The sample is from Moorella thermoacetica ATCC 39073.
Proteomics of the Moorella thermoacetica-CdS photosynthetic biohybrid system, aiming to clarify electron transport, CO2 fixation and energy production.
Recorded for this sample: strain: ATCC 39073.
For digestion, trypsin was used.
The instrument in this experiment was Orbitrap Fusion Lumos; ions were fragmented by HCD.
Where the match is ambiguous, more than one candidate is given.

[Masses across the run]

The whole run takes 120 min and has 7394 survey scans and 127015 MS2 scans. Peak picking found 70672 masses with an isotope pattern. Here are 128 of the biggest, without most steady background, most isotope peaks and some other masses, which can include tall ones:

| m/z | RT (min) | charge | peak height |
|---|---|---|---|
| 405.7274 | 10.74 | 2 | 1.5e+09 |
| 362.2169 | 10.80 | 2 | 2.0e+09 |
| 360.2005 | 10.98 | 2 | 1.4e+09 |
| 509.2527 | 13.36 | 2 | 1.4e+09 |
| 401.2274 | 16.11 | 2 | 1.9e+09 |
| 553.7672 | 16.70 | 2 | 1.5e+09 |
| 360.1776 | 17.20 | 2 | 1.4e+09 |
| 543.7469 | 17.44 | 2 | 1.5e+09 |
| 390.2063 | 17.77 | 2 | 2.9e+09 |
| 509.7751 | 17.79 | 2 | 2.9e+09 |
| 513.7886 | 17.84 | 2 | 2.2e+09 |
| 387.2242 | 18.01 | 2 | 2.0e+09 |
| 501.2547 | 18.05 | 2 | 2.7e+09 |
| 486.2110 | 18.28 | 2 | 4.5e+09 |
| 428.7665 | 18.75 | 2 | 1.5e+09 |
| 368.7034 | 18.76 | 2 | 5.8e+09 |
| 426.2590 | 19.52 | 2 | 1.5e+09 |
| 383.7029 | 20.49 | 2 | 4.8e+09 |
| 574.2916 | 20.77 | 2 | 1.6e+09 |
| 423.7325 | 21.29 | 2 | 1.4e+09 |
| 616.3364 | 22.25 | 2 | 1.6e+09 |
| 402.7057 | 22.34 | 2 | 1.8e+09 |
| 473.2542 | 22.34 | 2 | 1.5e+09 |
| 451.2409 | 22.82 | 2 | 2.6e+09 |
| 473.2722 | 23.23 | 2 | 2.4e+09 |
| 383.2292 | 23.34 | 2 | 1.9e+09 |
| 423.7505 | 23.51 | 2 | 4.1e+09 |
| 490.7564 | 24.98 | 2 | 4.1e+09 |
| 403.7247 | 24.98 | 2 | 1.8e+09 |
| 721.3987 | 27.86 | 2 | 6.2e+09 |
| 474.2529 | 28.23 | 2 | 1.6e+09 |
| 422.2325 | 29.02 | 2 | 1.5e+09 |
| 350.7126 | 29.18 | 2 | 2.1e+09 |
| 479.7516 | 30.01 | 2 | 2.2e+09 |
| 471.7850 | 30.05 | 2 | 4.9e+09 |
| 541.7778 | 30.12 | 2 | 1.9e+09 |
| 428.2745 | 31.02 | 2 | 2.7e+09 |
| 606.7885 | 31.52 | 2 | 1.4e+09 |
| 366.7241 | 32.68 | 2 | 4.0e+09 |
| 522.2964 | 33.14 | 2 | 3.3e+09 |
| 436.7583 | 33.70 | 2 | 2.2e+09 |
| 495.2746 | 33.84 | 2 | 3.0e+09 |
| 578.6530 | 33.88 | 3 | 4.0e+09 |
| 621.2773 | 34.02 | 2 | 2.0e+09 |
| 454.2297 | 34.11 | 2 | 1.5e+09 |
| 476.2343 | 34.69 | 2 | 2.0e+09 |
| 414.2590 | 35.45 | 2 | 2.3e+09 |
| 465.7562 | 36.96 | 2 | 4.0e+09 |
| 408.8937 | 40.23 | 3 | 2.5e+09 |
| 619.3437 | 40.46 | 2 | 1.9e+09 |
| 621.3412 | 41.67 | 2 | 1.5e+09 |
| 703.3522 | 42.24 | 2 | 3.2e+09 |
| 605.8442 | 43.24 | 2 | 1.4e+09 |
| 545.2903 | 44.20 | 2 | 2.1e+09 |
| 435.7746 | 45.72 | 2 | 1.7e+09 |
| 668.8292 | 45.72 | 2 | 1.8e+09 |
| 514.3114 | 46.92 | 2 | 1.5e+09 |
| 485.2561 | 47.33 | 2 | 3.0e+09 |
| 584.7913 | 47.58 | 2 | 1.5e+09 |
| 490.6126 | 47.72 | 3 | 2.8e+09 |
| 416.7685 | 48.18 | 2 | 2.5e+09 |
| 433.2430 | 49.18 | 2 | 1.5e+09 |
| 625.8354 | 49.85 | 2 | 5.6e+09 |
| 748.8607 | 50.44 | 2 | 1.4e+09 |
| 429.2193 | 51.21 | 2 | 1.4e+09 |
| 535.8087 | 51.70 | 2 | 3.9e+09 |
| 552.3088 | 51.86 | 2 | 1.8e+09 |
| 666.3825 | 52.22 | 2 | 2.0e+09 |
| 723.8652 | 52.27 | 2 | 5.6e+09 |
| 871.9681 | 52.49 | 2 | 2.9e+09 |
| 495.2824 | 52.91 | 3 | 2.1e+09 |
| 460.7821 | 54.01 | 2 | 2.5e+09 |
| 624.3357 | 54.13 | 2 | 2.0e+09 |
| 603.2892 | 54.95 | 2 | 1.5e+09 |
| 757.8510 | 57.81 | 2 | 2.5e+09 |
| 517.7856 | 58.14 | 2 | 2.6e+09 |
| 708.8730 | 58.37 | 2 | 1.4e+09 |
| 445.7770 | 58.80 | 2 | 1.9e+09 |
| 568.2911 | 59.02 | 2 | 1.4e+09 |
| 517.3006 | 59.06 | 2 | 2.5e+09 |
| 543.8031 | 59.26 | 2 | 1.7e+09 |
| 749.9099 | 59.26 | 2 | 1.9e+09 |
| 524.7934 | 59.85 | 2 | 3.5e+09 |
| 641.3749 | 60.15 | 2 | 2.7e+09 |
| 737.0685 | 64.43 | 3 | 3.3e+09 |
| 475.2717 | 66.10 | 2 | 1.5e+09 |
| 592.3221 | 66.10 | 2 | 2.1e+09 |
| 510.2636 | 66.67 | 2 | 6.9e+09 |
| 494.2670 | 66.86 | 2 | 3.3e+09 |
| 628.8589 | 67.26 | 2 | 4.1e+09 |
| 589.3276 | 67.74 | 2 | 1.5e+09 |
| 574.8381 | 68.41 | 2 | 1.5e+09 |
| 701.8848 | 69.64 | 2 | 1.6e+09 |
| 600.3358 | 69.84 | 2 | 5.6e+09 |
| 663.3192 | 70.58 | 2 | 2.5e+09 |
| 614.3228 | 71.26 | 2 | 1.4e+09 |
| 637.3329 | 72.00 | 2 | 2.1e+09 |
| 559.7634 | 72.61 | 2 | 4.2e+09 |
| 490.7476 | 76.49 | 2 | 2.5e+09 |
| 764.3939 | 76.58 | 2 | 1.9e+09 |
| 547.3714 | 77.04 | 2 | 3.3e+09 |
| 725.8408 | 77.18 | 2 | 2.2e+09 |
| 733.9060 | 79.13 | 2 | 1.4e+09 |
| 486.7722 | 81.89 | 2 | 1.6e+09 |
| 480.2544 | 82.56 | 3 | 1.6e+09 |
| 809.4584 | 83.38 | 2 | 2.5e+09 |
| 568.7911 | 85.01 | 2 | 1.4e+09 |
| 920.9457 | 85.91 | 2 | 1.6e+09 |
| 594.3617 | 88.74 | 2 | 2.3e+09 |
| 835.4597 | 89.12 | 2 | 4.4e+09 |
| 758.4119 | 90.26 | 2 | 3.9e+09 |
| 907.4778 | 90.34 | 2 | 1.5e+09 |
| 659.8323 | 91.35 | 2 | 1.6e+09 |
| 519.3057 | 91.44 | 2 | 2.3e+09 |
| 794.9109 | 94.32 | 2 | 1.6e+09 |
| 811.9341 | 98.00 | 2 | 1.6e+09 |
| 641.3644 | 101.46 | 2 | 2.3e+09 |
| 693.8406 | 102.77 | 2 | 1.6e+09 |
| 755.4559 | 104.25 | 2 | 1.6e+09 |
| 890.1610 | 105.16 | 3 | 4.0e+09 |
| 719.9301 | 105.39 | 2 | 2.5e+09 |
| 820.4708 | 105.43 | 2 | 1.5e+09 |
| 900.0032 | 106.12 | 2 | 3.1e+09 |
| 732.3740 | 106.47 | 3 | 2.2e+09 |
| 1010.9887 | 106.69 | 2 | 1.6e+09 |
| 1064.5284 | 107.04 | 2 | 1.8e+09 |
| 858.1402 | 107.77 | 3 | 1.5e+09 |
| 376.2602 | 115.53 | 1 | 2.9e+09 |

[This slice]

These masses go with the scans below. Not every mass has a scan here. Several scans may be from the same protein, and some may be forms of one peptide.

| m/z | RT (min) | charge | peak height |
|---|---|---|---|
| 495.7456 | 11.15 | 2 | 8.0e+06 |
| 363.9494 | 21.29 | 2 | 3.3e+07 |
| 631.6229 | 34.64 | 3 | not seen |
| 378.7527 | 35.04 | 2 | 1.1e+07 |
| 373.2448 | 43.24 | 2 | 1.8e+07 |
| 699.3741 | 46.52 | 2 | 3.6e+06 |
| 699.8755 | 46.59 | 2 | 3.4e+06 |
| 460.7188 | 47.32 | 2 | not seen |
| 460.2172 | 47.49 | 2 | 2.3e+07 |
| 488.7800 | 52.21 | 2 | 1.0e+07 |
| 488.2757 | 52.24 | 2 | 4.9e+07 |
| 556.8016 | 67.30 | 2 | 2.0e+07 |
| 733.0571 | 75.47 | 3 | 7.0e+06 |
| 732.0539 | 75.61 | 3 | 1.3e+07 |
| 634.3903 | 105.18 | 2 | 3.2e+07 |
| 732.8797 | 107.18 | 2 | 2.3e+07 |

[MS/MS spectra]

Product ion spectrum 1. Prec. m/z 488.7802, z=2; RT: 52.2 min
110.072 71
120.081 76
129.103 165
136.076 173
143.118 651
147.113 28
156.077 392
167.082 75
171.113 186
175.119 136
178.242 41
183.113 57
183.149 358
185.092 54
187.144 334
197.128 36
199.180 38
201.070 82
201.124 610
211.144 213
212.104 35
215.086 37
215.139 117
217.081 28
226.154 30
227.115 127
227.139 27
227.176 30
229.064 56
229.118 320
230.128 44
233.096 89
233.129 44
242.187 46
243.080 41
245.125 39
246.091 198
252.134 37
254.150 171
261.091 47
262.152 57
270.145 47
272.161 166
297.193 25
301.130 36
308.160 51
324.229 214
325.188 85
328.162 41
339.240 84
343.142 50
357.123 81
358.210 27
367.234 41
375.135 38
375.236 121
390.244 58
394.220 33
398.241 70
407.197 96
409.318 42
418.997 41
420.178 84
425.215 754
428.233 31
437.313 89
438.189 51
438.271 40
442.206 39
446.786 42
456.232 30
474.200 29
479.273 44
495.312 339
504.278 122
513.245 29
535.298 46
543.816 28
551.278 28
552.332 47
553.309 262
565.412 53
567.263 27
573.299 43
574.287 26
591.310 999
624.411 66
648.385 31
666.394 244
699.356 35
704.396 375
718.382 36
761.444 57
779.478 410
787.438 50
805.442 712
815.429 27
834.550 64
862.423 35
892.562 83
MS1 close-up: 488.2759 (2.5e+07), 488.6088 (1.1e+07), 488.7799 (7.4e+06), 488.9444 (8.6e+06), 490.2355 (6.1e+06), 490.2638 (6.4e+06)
Identified fragments: {"y1 +R": 175.12, "y2 +S": 262.15, "y3 +L": 375.24, "y4 +E": 504.28, "y5 +S": 591.31, "y6 +L": 704.40, "y7 +T": 805.44, "b2 +GI": 171.11, "b3 +T": 272.16, "y2-NH3": 245.13, "y3-NH3": 358.21, "y5-H2O": 573.30, "y5-NH3": 574.29, "y7-H2O": 787.44, "y7-H2O++": 394.22, "b3-H2O": 254.15, "b4-H2O": 367.23, "a2": 143.12, "prec-H2O++": 479.27}
Top candidate: GITLSELSR picked at isotope +1 (0.99)
Source protein: Transcriptional regulator, XRE family (Moth_1627, Q2RI10)

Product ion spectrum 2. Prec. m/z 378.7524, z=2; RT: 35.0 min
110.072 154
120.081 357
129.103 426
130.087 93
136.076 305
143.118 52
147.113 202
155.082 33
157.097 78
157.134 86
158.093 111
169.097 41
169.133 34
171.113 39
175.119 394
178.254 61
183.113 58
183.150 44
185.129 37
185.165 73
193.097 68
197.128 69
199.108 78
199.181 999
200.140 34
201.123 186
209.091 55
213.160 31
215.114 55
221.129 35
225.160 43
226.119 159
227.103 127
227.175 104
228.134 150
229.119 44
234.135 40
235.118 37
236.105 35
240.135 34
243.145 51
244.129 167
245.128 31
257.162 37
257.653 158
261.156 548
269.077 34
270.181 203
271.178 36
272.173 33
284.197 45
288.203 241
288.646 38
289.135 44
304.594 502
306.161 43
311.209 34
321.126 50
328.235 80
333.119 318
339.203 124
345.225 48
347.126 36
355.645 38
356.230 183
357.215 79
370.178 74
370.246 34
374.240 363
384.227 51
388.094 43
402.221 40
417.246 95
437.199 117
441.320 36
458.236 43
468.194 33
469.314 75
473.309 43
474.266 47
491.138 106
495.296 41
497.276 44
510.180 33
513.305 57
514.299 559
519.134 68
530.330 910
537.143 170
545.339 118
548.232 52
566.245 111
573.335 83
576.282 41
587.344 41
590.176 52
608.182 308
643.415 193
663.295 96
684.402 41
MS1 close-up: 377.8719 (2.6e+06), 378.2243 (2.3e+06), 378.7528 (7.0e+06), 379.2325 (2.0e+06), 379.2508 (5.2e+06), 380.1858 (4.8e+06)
Identified fragments: {"y1 +K": 147.11, "y2 +N": 261.16, "y3 +L": 374.24, "y4 +V": 473.31, "y5 +G": 530.33, "y6 +I": 643.42, "b2 +LI": 227.18, "b3 +G": 284.20, "y1-H2O": 129.10, "y1-NH3": 130.09, "y2-H2O": 243.15, "y2-NH3": 244.13, "y3-H2O": 356.23, "y3-NH3": 357.22, "y5-NH3": 513.31, "a2": 199.18, "internal IGV": 270.18, "internal GVLN": 384.23}
Top candidate: LIGVLNK (0.99)
Source protein: Transcriptional regulator, XRE family (Moth_1627, Q2RI10)

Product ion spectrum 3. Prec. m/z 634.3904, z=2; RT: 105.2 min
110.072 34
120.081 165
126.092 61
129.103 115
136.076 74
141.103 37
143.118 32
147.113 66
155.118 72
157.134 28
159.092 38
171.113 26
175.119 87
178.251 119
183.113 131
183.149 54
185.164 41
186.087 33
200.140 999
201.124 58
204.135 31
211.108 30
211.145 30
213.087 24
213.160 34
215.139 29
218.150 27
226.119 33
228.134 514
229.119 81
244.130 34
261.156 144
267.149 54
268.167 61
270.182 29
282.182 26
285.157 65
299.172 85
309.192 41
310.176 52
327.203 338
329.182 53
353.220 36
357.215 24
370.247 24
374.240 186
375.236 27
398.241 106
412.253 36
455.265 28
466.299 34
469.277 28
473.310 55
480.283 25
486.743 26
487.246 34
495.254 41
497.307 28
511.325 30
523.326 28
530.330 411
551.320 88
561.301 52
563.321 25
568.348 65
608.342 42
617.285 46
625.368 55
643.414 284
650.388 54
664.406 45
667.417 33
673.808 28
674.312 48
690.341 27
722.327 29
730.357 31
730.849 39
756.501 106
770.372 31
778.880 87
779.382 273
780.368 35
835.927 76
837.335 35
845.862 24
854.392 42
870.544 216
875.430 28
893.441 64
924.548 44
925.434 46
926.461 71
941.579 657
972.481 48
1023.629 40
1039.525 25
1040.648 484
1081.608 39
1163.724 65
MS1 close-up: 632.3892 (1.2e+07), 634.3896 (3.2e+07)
Compared with scan 2, the neutral mass is about 511.28 Da heavier. Recurring here: scan 2's y1, y2, y3, y4, y5 and y6.
Identified fragments: {"y1 +K": 147.11, "y2 +N": 261.16, "y3 +L": 374.24, "y4 +V": 473.31, "y5 +G": 530.33, "y6 +I": 643.41, "y7 +L": 756.50, "y8 +N": 870.54, "y9 +A": 941.58, "y10 +V": 1040.65, "b2 +NL": 228.13, "b3 +V": 327.20, "b4 +A": 398.24, "b6 +NL": 625.37, "y1-H2O": 129.10, "y2-NH3": 244.13, "y3-NH3": 357.22, "y9-NH3": 924.55, "y10-NH3": 1023.63, "b2-NH3": 211.11, "b3-H2O": 309.19, "b3-NH3": 310.18, "b5-NH3": 495.25, "b6-NH3": 608.34, "a2": 200.14, "a4": 370.25, "internal VA-CO": 143.12, "internal VA": 171.11, "internal LV-CO": 185.16, "internal AN": 186.09, "internal LV": 213.16, "internal IGV": 270.18, "internal VAN": 285.16, "internal ANL": 299.17, "internal ANLI": 412.25}
Top candidate: NLVANLIGVLNK (0.99)
Source protein: Transcriptional regulator, XRE family (Moth_1627, Q2RI10)

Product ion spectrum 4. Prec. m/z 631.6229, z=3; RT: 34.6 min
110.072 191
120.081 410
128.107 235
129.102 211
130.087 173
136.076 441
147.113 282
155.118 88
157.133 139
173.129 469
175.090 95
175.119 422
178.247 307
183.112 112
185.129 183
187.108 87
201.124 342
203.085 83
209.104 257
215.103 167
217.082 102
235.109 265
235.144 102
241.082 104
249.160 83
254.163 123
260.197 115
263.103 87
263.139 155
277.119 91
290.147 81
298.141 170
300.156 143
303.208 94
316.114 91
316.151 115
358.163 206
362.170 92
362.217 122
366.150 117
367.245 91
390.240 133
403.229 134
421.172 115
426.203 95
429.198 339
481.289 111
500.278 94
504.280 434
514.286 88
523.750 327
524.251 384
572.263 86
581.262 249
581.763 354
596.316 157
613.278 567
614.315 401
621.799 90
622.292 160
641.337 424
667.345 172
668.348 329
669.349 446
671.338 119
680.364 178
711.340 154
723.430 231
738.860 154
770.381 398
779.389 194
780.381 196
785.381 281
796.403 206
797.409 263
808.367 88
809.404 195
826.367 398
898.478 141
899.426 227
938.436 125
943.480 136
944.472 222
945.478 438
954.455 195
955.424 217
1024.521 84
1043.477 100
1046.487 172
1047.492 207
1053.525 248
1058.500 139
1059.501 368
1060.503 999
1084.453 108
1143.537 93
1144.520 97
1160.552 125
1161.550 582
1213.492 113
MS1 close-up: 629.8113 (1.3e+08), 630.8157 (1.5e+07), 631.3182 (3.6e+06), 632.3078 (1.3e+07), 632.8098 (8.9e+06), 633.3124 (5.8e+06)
Identified fragments: {"y1 +K": 147.11, "y2 +I": 260.20, "y5 +YQE": 680.36, "y6 +E": 809.40, "y7 +E": 938.44, "b2 +RP": 254.16, "b3 +L": 367.25, "b4 +N": 481.29, "b5 +D": 596.32, "b6 +D": 711.34, "b7 +D": 826.37, "b8 +E": 955.42, "b9 +E": 1084.45, "b10 +E": 1213.49, "y1-H2O": 129.10, "y1-NH3": 130.09, "y4-NH3": 500.28, "b3-H2O++": 175.12, "b5-NH3++": 290.15, "b7-H2O": 808.37, "imm(Y)": 136.08}
Top candidate: RPLNDDDEEEYQEIK (0.99)
Source protein: Transcriptional regulator, XRE family (Moth_1627, Q2RI10)

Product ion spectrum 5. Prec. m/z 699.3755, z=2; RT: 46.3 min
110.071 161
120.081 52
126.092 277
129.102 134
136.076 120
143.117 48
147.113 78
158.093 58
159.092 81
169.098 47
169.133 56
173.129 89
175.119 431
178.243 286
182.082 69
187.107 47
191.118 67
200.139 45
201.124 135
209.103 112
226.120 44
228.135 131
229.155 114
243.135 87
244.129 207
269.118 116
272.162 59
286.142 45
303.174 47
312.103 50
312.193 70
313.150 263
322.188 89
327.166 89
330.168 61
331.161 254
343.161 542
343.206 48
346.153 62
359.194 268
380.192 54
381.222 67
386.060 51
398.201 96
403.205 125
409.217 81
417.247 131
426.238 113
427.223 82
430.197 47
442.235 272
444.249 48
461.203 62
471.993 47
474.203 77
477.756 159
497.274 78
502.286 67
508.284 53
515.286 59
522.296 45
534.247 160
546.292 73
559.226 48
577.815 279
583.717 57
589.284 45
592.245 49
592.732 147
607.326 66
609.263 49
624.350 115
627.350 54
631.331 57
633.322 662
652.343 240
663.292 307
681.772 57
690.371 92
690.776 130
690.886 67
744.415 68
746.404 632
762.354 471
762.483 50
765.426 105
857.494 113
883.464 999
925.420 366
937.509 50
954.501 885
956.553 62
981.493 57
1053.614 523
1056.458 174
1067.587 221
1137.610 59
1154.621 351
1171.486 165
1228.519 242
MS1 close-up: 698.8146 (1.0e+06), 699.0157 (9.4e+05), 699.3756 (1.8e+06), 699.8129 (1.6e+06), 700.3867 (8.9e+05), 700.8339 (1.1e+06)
Identified fragments: {"y1 +R": 175.12, "y3 +IE": 417.25, "y4 +E": 546.29, "y5 +S": 633.32, "y6 +I": 746.40, "y7 +H": 883.46, "y7++": 442.24, "y8 +A": 954.50, "y8++": 477.76, "y9 +L": 1067.59, "y10 +S": 1154.62, "y10++": 577.82, "y11++ +V": 627.35, "b3 +SGV": 244.13, "b4 +S": 331.16, "b5 +L": 444.25, "b6 +A": 515.29, "b7 +H": 652.34, "b8 +I": 765.43, "b10 +SE": 981.49, "y1-NH3": 158.09, "b3-H2O": 226.12, "b4-H2O": 313.15, "b5-H2O": 426.24, "b6-H2O": 497.27, "a7": 624.35, "prec-H2O++": 690.37, "internal VS-H2O": 169.10, "internal SL-CO": 173.13, "internal VS": 187.11, "internal SL": 201.12, "internal AH": 209.10, "internal EI": 243.14, "internal SLA": 272.16, "internal LAH": 322.19, "internal ISE": 330.17, "imm(H)": 110.07}
Top candidate: SGVSLAHISEIER (0.99)
Source protein: Transcriptional regulator, XRE family (Moth_1627, Q2RI10)

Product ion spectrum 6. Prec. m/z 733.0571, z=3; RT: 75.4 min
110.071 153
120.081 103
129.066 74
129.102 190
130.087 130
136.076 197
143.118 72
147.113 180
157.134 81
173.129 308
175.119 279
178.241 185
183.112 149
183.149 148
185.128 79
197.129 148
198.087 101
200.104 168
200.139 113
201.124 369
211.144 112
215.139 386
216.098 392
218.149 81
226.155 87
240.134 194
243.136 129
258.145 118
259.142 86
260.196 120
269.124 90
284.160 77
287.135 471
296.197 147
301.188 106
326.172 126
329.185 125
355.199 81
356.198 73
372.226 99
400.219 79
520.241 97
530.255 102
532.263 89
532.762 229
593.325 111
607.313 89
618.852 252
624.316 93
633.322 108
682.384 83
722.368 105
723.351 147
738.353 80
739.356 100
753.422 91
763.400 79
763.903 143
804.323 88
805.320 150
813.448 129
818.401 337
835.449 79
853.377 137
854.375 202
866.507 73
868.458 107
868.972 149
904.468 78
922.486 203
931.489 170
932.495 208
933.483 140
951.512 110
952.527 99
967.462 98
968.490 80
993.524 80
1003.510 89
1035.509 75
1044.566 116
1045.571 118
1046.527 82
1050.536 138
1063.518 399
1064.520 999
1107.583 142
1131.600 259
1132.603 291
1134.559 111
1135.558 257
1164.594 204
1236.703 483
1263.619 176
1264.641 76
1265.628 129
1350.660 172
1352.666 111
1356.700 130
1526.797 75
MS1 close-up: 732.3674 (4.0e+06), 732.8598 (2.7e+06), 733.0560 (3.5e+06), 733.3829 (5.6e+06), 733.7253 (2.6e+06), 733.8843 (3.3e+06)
Identified fragments: {"y1 +R": 175.12, "y4 +ETD": 520.24, "y5 +I": 633.32, "y7 +GQ": 818.40, "y8 +I": 931.49, "y9 +L": 1044.57, "y10 +S": 1131.60, "y14++": 763.40, "b2 +EL": 243.14, "y16-NH3++": 868.46, "y17-NH3++": 932.50, "b10-NH3": 1046.53, "a2": 215.14, "imm(H)": 110.07, "y14++ isotope": 763.90, "y9 isotope": 1045.57, "y10 isotope": 1132.60}
Top candidate: ELAQQVGISHSLIGQIETDR picked at isotope +3 (0.85); else anything else (0.15)
Source protein: Transcriptional regulator, XRE family (Moth_1627, Q2RI10)

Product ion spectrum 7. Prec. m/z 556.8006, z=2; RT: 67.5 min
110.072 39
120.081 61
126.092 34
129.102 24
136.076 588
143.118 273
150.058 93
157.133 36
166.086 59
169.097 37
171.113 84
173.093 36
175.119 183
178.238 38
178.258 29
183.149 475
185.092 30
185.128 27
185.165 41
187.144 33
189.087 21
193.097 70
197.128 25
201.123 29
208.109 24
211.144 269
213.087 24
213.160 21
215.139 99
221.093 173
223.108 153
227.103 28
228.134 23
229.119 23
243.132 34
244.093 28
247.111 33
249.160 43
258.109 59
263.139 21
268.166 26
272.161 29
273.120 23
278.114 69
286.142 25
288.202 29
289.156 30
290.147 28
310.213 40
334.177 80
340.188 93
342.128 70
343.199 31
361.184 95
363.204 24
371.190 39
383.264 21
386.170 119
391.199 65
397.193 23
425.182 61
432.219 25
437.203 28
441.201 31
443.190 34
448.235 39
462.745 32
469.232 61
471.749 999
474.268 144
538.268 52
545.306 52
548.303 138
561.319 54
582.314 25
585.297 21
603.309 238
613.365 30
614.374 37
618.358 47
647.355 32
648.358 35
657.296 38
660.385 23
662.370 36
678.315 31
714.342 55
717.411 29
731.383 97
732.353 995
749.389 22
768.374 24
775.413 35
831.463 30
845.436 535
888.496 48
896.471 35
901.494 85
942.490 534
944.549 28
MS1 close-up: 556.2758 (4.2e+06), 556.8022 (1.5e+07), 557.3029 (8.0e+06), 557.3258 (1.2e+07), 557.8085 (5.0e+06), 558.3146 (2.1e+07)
Identified fragments: {"y1 +R": 175.12, "y2 +D": 290.15, "y3 +A": 361.18, "y4 +L": 474.27, "y5 +E": 603.31, "y6 +E": 732.35, "y7 +L": 845.44, "y8 +P": 942.49, "y8++": 471.75, "b2 +GI": 171.11, "b3 +P": 268.17, "y2-NH3": 273.12, "y5-H2O": 585.30, "y6-H2O": 714.34, "y8-H2O++": 462.75, "a2": 143.12, "internal LA-CO": 157.13, "internal IP-CO": 183.15, "internal LA": 185.13, "internal IP": 211.14, "internal LE-CO": 215.14, "internal LE": 243.13, "internal PLE": 340.19, "internal PLEE": 469.23, "internal PLEEL": 582.31}
Top candidate: GIPLEELADR (0.99)
Source protein: Transcriptional regulator, XRE family (Moth_1627, Q2RI10)

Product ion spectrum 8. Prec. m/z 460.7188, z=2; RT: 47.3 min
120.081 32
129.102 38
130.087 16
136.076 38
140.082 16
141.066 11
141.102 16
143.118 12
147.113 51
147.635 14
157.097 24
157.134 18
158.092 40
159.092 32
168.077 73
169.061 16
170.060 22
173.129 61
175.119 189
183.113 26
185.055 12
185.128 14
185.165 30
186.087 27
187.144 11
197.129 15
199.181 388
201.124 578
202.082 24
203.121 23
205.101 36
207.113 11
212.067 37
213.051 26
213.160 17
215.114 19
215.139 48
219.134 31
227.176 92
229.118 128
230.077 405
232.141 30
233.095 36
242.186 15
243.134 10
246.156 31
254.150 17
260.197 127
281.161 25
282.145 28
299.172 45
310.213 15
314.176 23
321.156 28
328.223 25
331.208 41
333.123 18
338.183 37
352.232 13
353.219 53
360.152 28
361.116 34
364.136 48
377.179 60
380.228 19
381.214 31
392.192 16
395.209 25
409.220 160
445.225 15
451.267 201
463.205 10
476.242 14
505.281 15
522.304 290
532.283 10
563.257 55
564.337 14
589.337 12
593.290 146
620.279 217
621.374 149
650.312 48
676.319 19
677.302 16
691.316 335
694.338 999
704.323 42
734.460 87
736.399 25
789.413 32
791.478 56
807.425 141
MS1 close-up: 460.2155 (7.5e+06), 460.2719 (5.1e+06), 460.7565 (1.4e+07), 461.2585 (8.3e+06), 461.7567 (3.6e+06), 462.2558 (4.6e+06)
Identified fragments: {"y1 +R": 175.12, "y3 +SD": 377.18, "y4 +W": 563.26, "y5 +G": 620.28, "y6 +A": 691.32, "b2 +DL": 229.12, "y1-NH3": 158.09, "y3-NH3": 360.15, "b3-H2O": 282.15, "a2": 201.12, "imm(W)": 159.09}
Top candidate: DLAGWSDR picked at isotope +1 (0.98)
Source protein: Transcriptional regulator, XRE family (Moth_1627, Q2RI10)

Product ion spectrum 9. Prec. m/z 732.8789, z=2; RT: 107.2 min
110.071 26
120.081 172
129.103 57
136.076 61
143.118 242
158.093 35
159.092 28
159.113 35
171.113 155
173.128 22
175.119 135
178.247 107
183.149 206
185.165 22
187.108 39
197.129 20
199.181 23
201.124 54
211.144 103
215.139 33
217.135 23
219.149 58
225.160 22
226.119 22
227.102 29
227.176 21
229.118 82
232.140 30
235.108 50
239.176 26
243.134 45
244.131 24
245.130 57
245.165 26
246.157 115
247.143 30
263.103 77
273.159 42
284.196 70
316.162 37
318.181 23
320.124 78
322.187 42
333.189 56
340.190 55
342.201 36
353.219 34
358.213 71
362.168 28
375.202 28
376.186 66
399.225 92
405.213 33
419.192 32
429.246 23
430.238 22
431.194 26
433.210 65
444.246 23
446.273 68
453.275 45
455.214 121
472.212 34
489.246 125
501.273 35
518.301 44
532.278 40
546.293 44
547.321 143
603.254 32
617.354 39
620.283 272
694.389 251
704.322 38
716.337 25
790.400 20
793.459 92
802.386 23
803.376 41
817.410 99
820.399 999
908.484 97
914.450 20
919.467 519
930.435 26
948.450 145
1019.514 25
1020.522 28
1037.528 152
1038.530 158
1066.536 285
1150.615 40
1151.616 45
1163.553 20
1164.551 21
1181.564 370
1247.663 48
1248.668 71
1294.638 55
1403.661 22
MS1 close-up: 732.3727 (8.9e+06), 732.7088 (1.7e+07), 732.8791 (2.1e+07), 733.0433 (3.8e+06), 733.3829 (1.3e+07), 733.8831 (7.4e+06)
Identified fragments: {"y1 +R": 175.12, "y2 +A": 246.16, "y3 +E": 375.20, "y4 +N": 489.25, "y5 +M": 620.28, "y7 +SI": 820.40, "y8 +V": 919.47, "y9 +F": 1066.54, "y10 +D": 1181.56, "y11 +L": 1294.64, "b2 +GL": 171.11, "b3 +L": 284.20, "b4 +D": 399.23, "b5 +F": 546.29, "y1-NH3": 158.09, "y4-NH3": 472.21, "y5-NH3": 603.25, "y6-NH3": 716.34, "y7-H2O": 802.39, "y7-NH3": 803.38, "y10-H2O": 1163.55, "a2": 143.12, "a5": 518.30, "internal VS-CO": 159.11, "internal SI-CO": 173.13, "internal VS": 187.11, "internal LL-CO": 199.18, "internal SI": 201.12, "internal FV-CO": 219.15, "internal LL": 227.18, "internal LD": 229.12, "internal DF-CO": 235.11, "internal FV": 247.14, "internal DF": 263.10, "internal LLD": 342.20, "internal LDF": 376.19, "imm(F)": 120.08, "y10-H2O isotope": 1164.55}
Top candidate: GLLDFVSIMNEAR (0.99)
Source protein: Transcriptional regulator, XRE family (Moth_1627, Q2RI10)
Looks chimeric with: DTDKPFLMPIEDVFTITGR/3 at m/z 732.37, with y2 232.14, y3 333.19, y4 446.27, y5 547.32, y6 694.39, b6 704.32, y7 793.46, b7 817.41, y8 908.48, b8 948.45, y9 1037.53, y10 1150.62, y11 1247.66

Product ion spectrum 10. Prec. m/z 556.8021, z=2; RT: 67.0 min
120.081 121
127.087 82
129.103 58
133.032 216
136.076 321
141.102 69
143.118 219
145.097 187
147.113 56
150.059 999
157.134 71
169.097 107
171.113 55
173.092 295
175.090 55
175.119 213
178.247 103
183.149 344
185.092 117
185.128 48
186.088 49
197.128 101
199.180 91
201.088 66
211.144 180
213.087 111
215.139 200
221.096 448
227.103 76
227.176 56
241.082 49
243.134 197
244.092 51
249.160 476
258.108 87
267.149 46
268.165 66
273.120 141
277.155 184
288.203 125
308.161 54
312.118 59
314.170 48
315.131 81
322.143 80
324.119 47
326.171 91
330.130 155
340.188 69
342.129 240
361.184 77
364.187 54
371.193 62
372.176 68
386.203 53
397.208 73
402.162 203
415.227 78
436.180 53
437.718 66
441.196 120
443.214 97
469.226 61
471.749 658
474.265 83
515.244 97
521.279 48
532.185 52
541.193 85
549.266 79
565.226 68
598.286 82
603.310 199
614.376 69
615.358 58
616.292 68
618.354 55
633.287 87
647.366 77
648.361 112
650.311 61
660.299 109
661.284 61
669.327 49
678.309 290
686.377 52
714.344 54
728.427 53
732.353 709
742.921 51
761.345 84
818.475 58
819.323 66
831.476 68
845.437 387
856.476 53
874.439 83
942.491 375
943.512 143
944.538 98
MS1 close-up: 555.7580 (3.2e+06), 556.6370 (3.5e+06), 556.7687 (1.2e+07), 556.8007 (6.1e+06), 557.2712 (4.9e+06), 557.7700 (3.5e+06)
Same precursor as scan 7 and at about the same time. The peaks in common include that scan's y1, y3, y4, y5, y6, y7, y8 and y8++.
Identified fragments: {"y1 +R": 175.12, "y3 +AD": 361.18, "y4 +L": 474.27, "y5 +E": 603.31, "y6 +E": 732.35, "y7 +L": 845.44, "y8 +P": 942.49, "y8++": 471.75, "b2 +GI": 171.11, "b3 +P": 268.17, "y2-NH3": 273.12, "y6-H2O": 714.34, "a2": 143.12, "internal ELA": 314.17, "internal PLE": 340.19, "internal LEE": 372.18, "internal EELA": 443.21}
Top candidate: GIPLEELADR (0.99)
Source protein: Transcriptional regulator, XRE family (Moth_1627, Q2RI10)

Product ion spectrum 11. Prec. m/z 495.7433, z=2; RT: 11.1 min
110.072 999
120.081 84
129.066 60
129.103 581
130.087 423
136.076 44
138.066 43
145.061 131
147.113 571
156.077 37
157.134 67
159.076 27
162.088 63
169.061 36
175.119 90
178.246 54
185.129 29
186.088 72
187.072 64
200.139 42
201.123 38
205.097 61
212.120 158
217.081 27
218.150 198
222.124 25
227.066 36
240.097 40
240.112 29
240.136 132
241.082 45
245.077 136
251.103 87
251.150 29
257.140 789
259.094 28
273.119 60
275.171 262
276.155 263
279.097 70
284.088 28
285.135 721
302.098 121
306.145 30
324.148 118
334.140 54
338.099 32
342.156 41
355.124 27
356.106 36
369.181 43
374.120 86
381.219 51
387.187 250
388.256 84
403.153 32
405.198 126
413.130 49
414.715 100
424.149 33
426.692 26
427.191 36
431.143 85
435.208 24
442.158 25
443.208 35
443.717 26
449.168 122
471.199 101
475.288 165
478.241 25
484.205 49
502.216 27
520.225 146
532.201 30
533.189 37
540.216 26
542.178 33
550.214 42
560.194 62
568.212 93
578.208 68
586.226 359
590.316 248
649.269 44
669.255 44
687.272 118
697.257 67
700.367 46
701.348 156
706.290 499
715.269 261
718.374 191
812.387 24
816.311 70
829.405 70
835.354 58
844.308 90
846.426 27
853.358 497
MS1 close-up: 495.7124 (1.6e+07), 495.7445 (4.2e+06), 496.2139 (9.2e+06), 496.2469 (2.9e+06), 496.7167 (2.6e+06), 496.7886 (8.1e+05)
Identified fragments: {"y1 +K": 147.11, "y2 +A": 218.15, "y3 +G": 275.17, "y4 +L": 388.26, "y5 +S": 475.29, "y6 +D": 590.32, "y7 +Q": 718.37, "y8 +Q": 846.43, "b2 +SG": 145.06, "b3 +Q": 273.12, "y1-H2O": 129.10, "y1-NH3": 130.09, "y2-H2O": 200.14, "y2-NH3": 201.12, "y7-H2O": 700.37, "y7-NH3": 701.35, "y8-NH3": 829.41, "y8-H2O++": 414.72, "y9-NH3++": 443.72}
Top candidate: SGQQDSLGAK (0.90)
Source protein: Transcriptional regulator, XRE family (Moth_1627, Q2RI10)
Looks chimeric with: HFGEDEEK/2 at m/z 495.71, with y2 276.16, b2 285.14, b3 342.16, y3 405.20, b4 471.20, y4 520.23, b5 586.23, y5 649.27, y6 706.29, b6 715.27, b7 844.31, y7 853.36

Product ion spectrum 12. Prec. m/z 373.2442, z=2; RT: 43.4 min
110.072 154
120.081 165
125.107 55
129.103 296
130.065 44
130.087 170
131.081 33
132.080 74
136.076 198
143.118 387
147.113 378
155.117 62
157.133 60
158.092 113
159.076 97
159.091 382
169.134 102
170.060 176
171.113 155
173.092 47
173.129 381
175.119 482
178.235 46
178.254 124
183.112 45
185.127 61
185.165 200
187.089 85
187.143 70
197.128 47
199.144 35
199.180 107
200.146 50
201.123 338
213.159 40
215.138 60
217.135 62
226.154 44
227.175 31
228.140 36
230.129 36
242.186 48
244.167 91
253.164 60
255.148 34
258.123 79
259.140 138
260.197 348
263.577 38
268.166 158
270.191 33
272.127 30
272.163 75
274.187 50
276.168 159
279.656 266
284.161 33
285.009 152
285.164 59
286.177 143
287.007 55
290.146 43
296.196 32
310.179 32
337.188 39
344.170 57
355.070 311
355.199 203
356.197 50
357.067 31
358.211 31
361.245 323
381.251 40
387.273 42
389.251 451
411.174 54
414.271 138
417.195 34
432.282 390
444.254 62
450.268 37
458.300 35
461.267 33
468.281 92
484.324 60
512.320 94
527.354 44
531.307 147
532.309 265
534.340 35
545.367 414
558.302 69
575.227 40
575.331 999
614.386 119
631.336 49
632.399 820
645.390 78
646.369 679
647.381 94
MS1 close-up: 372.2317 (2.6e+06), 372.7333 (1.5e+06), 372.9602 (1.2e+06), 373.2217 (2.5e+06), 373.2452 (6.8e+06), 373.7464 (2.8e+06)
Identified fragments: {"y1 +K": 147.11, "y2 +L": 260.20, "y3 +T": 361.25, "y4 +A": 432.28, "y5 +L": 545.37, "y6 +S": 632.40, "b2 +LS": 201.12, "y1-H2O": 129.10, "y1-NH3": 130.09, "y2-H2O": 242.19, "y4-H2O": 414.27, "y5-H2O": 527.35, "y6-H2O": 614.39, "b2-H2O": 183.11, "b3-H2O": 296.20, "b5-H2O": 468.28, "a2": 173.13, "internal LAT-H2O": 268.17, "internal SLA": 272.16, "internal LAT": 286.18}
Top candidate: LSLATLK (0.99)
Source protein: Transcriptional regulator, XRE family (Moth_1627, Q2RI10)

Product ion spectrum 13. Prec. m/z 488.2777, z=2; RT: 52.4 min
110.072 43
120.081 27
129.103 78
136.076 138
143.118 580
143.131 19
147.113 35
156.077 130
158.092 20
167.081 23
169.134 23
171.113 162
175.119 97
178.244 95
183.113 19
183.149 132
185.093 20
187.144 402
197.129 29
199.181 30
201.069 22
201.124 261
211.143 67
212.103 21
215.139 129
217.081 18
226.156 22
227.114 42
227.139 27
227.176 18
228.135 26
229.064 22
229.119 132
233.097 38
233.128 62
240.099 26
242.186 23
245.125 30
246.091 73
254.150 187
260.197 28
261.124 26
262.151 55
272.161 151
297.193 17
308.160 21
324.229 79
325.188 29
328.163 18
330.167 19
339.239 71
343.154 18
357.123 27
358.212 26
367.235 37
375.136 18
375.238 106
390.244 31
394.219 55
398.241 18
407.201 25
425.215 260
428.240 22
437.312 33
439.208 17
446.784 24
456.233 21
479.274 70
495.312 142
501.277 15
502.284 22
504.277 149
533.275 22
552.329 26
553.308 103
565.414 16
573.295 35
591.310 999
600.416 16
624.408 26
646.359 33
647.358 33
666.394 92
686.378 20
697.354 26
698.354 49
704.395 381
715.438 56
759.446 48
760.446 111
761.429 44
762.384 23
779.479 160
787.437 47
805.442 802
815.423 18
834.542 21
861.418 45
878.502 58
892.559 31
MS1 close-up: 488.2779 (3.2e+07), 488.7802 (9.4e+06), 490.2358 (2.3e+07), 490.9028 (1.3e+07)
Identified fragments: {"y1 +R": 175.12, "y2 +S": 262.15, "y3 +L": 375.24, "y4 +E": 504.28, "y5 +S": 591.31, "y6 +L": 704.40, "y7 +T": 805.44, "b2 +GI": 171.11, "b3 +T": 272.16, "y1-NH3": 158.09, "y2-NH3": 245.13, "y3-NH3": 358.21, "y5-H2O": 573.30, "y6-H2O": 686.38, "y7-H2O": 787.44, "y7-H2O++": 394.22, "b3-H2O": 254.15, "b4-H2O": 367.24, "a2": 143.12, "prec-H2O++": 479.27, "internal LS-H2O": 183.11, "internal IT-CO": 187.14, "internal IT-H2O": 197.13, "internal LS": 201.12, "internal IT": 215.14, "internal SE": 217.08, "internal LSE": 330.17}
Top candidate: GITLSELSR (0.99)
Source protein: Transcriptional regulator, XRE family (Moth_1627, Q2RI10)

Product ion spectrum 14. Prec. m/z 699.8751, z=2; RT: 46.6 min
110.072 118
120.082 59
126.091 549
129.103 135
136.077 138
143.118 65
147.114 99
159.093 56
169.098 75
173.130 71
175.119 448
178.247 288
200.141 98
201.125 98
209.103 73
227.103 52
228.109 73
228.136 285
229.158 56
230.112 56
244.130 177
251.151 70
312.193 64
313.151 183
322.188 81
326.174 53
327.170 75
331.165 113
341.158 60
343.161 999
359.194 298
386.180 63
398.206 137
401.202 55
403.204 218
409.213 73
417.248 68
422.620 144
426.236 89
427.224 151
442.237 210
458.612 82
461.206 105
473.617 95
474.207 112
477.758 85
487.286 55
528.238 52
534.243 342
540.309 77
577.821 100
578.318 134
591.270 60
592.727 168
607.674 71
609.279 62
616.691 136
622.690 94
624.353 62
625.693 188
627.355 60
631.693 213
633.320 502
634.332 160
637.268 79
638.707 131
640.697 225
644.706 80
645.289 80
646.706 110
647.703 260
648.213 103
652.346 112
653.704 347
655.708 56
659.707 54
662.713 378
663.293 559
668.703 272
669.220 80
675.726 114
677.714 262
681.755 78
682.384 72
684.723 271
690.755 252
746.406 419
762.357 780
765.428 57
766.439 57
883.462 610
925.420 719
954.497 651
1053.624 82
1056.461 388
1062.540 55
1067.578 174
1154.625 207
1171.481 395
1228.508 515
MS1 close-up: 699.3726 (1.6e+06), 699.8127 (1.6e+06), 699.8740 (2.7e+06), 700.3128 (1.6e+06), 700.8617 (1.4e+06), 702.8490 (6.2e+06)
Identified fragments: {"y1 +R": 175.12, "y3 +IE": 417.25, "y5 +SE": 633.32, "y6 +I": 746.41, "y7 +H": 883.46, "y7++": 442.24, "y8 +A": 954.50, "y8++": 477.76, "y9 +L": 1067.58, "y10 +S": 1154.63, "y10++": 577.82, "y11++ +V": 627.36, "b3 +SGV": 244.13, "b4 +S": 331.17, "b7 +LAH": 652.35, "b8 +I": 765.43, "b4-H2O": 313.15, "b5-H2O": 426.24, "b7-H2O": 634.33, "a7": 624.35, "internal LAH": 322.19, "imm(H)": 110.07, "y10++ isotope": 578.32}
Top candidate: SGVSLAHISEIER picked at isotope +1 (0.99)
Source protein: Transcriptional regulator, XRE family (Moth_1627, Q2RI10)

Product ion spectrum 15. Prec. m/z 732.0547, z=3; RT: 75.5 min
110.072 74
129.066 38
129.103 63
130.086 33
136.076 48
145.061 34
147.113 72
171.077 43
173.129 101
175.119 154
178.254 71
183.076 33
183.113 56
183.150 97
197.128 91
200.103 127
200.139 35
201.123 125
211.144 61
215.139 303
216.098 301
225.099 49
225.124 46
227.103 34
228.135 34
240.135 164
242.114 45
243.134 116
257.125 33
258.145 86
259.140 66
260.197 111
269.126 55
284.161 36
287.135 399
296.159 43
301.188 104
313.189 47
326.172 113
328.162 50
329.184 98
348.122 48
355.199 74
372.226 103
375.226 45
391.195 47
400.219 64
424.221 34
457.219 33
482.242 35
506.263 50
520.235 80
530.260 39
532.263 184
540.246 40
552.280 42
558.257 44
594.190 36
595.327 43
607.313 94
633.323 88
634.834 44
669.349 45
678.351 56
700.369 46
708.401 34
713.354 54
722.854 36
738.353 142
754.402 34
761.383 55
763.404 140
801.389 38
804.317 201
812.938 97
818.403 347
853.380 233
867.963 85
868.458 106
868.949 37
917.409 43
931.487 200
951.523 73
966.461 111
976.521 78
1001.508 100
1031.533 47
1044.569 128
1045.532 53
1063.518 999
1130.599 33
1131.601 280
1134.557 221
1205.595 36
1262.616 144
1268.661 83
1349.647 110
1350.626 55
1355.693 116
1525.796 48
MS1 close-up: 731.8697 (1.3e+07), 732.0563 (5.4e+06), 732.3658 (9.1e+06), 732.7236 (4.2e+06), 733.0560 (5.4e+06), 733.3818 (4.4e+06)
Identified fragments: {"y1 +R": 175.12, "y3 +TD": 391.20, "y4 +E": 520.24, "y5 +I": 633.32, "y6 +Q": 761.38, "y7 +G": 818.40, "y8 +I": 931.49, "y9 +L": 1044.57, "y10 +S": 1131.60, "y11 +H": 1268.66, "y11++": 634.83, "y12 +S": 1355.69, "y12++": 678.35, "y14 +GI": 1525.80, "y14++": 763.40, "y15++ +V": 812.94, "y18++ +AQQ": 976.52, "b2 +EL": 243.13, "y14-H2O++": 754.40, "y16-H2O++": 867.96, "y16-NH3++": 868.46, "b2-H2O": 225.12, "b3-H2O": 296.16, "b4-H2O": 424.22, "b5-H2O": 552.28, "b19-H2O++": 1001.51, "a2": 215.14, "internal GIS-H2O": 240.14, "internal GIS": 258.15, "internal LAQ": 313.19, "internal AQQ": 328.16, "imm(H)": 110.07}
Top candidate: ELAQQVGISHSLIGQIETDR (0.99)
Source protein: Transcriptional regulator, XRE family (Moth_1627, Q2RI10)

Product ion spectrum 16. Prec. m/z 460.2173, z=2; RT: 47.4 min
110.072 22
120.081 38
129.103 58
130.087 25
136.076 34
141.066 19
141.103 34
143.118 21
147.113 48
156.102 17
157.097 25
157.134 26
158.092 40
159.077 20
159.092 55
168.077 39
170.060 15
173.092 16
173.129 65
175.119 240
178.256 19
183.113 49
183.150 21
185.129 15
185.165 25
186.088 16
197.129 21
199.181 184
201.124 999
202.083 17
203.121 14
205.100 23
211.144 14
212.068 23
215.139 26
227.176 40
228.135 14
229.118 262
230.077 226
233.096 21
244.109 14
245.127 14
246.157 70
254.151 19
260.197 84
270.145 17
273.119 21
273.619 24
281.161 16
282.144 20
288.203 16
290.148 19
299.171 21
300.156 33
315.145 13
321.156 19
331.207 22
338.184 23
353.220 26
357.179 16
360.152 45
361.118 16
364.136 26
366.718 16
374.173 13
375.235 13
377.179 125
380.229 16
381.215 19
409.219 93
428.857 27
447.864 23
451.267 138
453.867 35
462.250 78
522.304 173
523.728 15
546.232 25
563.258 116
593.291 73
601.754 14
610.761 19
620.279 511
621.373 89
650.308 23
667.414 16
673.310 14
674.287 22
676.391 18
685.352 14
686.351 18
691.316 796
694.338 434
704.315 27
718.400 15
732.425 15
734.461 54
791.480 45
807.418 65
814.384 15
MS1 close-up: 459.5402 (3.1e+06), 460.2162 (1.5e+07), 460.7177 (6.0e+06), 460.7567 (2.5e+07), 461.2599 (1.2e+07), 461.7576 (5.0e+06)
Identified fragments: {"y1 +R": 175.12, "y2 +D": 290.15, "y3 +S": 377.18, "y4 +W": 563.26, "y5 +G": 620.28, "y6 +A": 691.32, "b2 +DL": 229.12, "b3 +A": 300.16, "b4 +G": 357.18, "y1-NH3": 158.09, "y2-NH3": 273.12, "y3-NH3": 360.15, "y4-NH3": 546.23, "y4-NH3++": 273.62, "y6-H2O": 673.31, "y6-NH3": 674.29, "b3-H2O": 282.14, "a2": 201.12, "internal LA-CO": 157.13, "internal LA": 185.13, "internal GW": 244.11, "internal AGW": 315.15, "imm(W)": 159.09}
Top candidate: DLAGWSDR (0.99)
Source protein: Transcriptional regulator, XRE family (Moth_1627, Q2RI10)
Looks chimeric with: QGLVLAYR/2 at m/z 460.27, with b2 186.09, b3 299.17, y2 338.18, y3 409.22, y4 522.30, y5 621.37, y6 734.46, y7 791.48

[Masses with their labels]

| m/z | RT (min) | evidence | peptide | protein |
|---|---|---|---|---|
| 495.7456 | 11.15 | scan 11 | SGQQDSLGAK | Transcriptional regulator, XRE family (Q2RI10) |
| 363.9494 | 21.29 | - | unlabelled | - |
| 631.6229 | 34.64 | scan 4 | RPLNDDDEEEYQEIK | Transcriptional regulator, XRE family (Q2RI10) |
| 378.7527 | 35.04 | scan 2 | LIGVLNK | Transcriptional regulator, XRE family (Q2RI10) |
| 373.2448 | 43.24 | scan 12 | LSLATLK | Transcriptional regulator, XRE family (Q2RI10) |
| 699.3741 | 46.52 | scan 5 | SGVSLAHISEIER | Transcriptional regulator, XRE family (Q2RI10) |
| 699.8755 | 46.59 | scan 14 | SGVSLAHISEIER picked at isotope +1 | Transcriptional regulator, XRE family (Q2RI10) |
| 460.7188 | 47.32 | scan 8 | DLAGWSDR picked at isotope +1 | Transcriptional regulator, XRE family (Q2RI10) |
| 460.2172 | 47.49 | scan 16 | DLAGWSDR | Transcriptional regulator, XRE family (Q2RI10) |
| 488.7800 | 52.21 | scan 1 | GITLSELSR picked at isotope +1 | Transcriptional regulator, XRE family (Q2RI10) |
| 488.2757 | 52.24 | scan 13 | GITLSELSR | Transcriptional regulator, XRE family (Q2RI10) |
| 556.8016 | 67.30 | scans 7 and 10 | GIPLEELADR | Transcriptional regulator, XRE family (Q2RI10) |
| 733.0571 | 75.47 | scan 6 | ELAQQVGISHSLIGQIETDR picked at isotope +3 | Transcriptional regulator, XRE family (Q2RI10) |
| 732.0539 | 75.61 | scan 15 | ELAQQVGISHSLIGQIETDR | Transcriptional regulator, XRE family (Q2RI10) |
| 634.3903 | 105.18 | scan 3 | NLVANLIGVLNK | Transcriptional regulator, XRE family (Q2RI10) |
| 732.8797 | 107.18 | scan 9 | GLLDFVSIMNEAR | Transcriptional regulator, XRE family (Q2RI10) |

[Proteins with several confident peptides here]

- Scans 1, 2, 3, 4, 5, 6, 7, 8, 9, 10, 11, 12, 13, 14, 15 and 16: 11 peptides of Transcriptional regulator, XRE family (Moth_1627, Q2RI10). These scans cover residues 15-24, 42-48, 85-93, 95-107, 134-143, 157-176, 232-239, 243-270 and 282-293 of its 300 residues.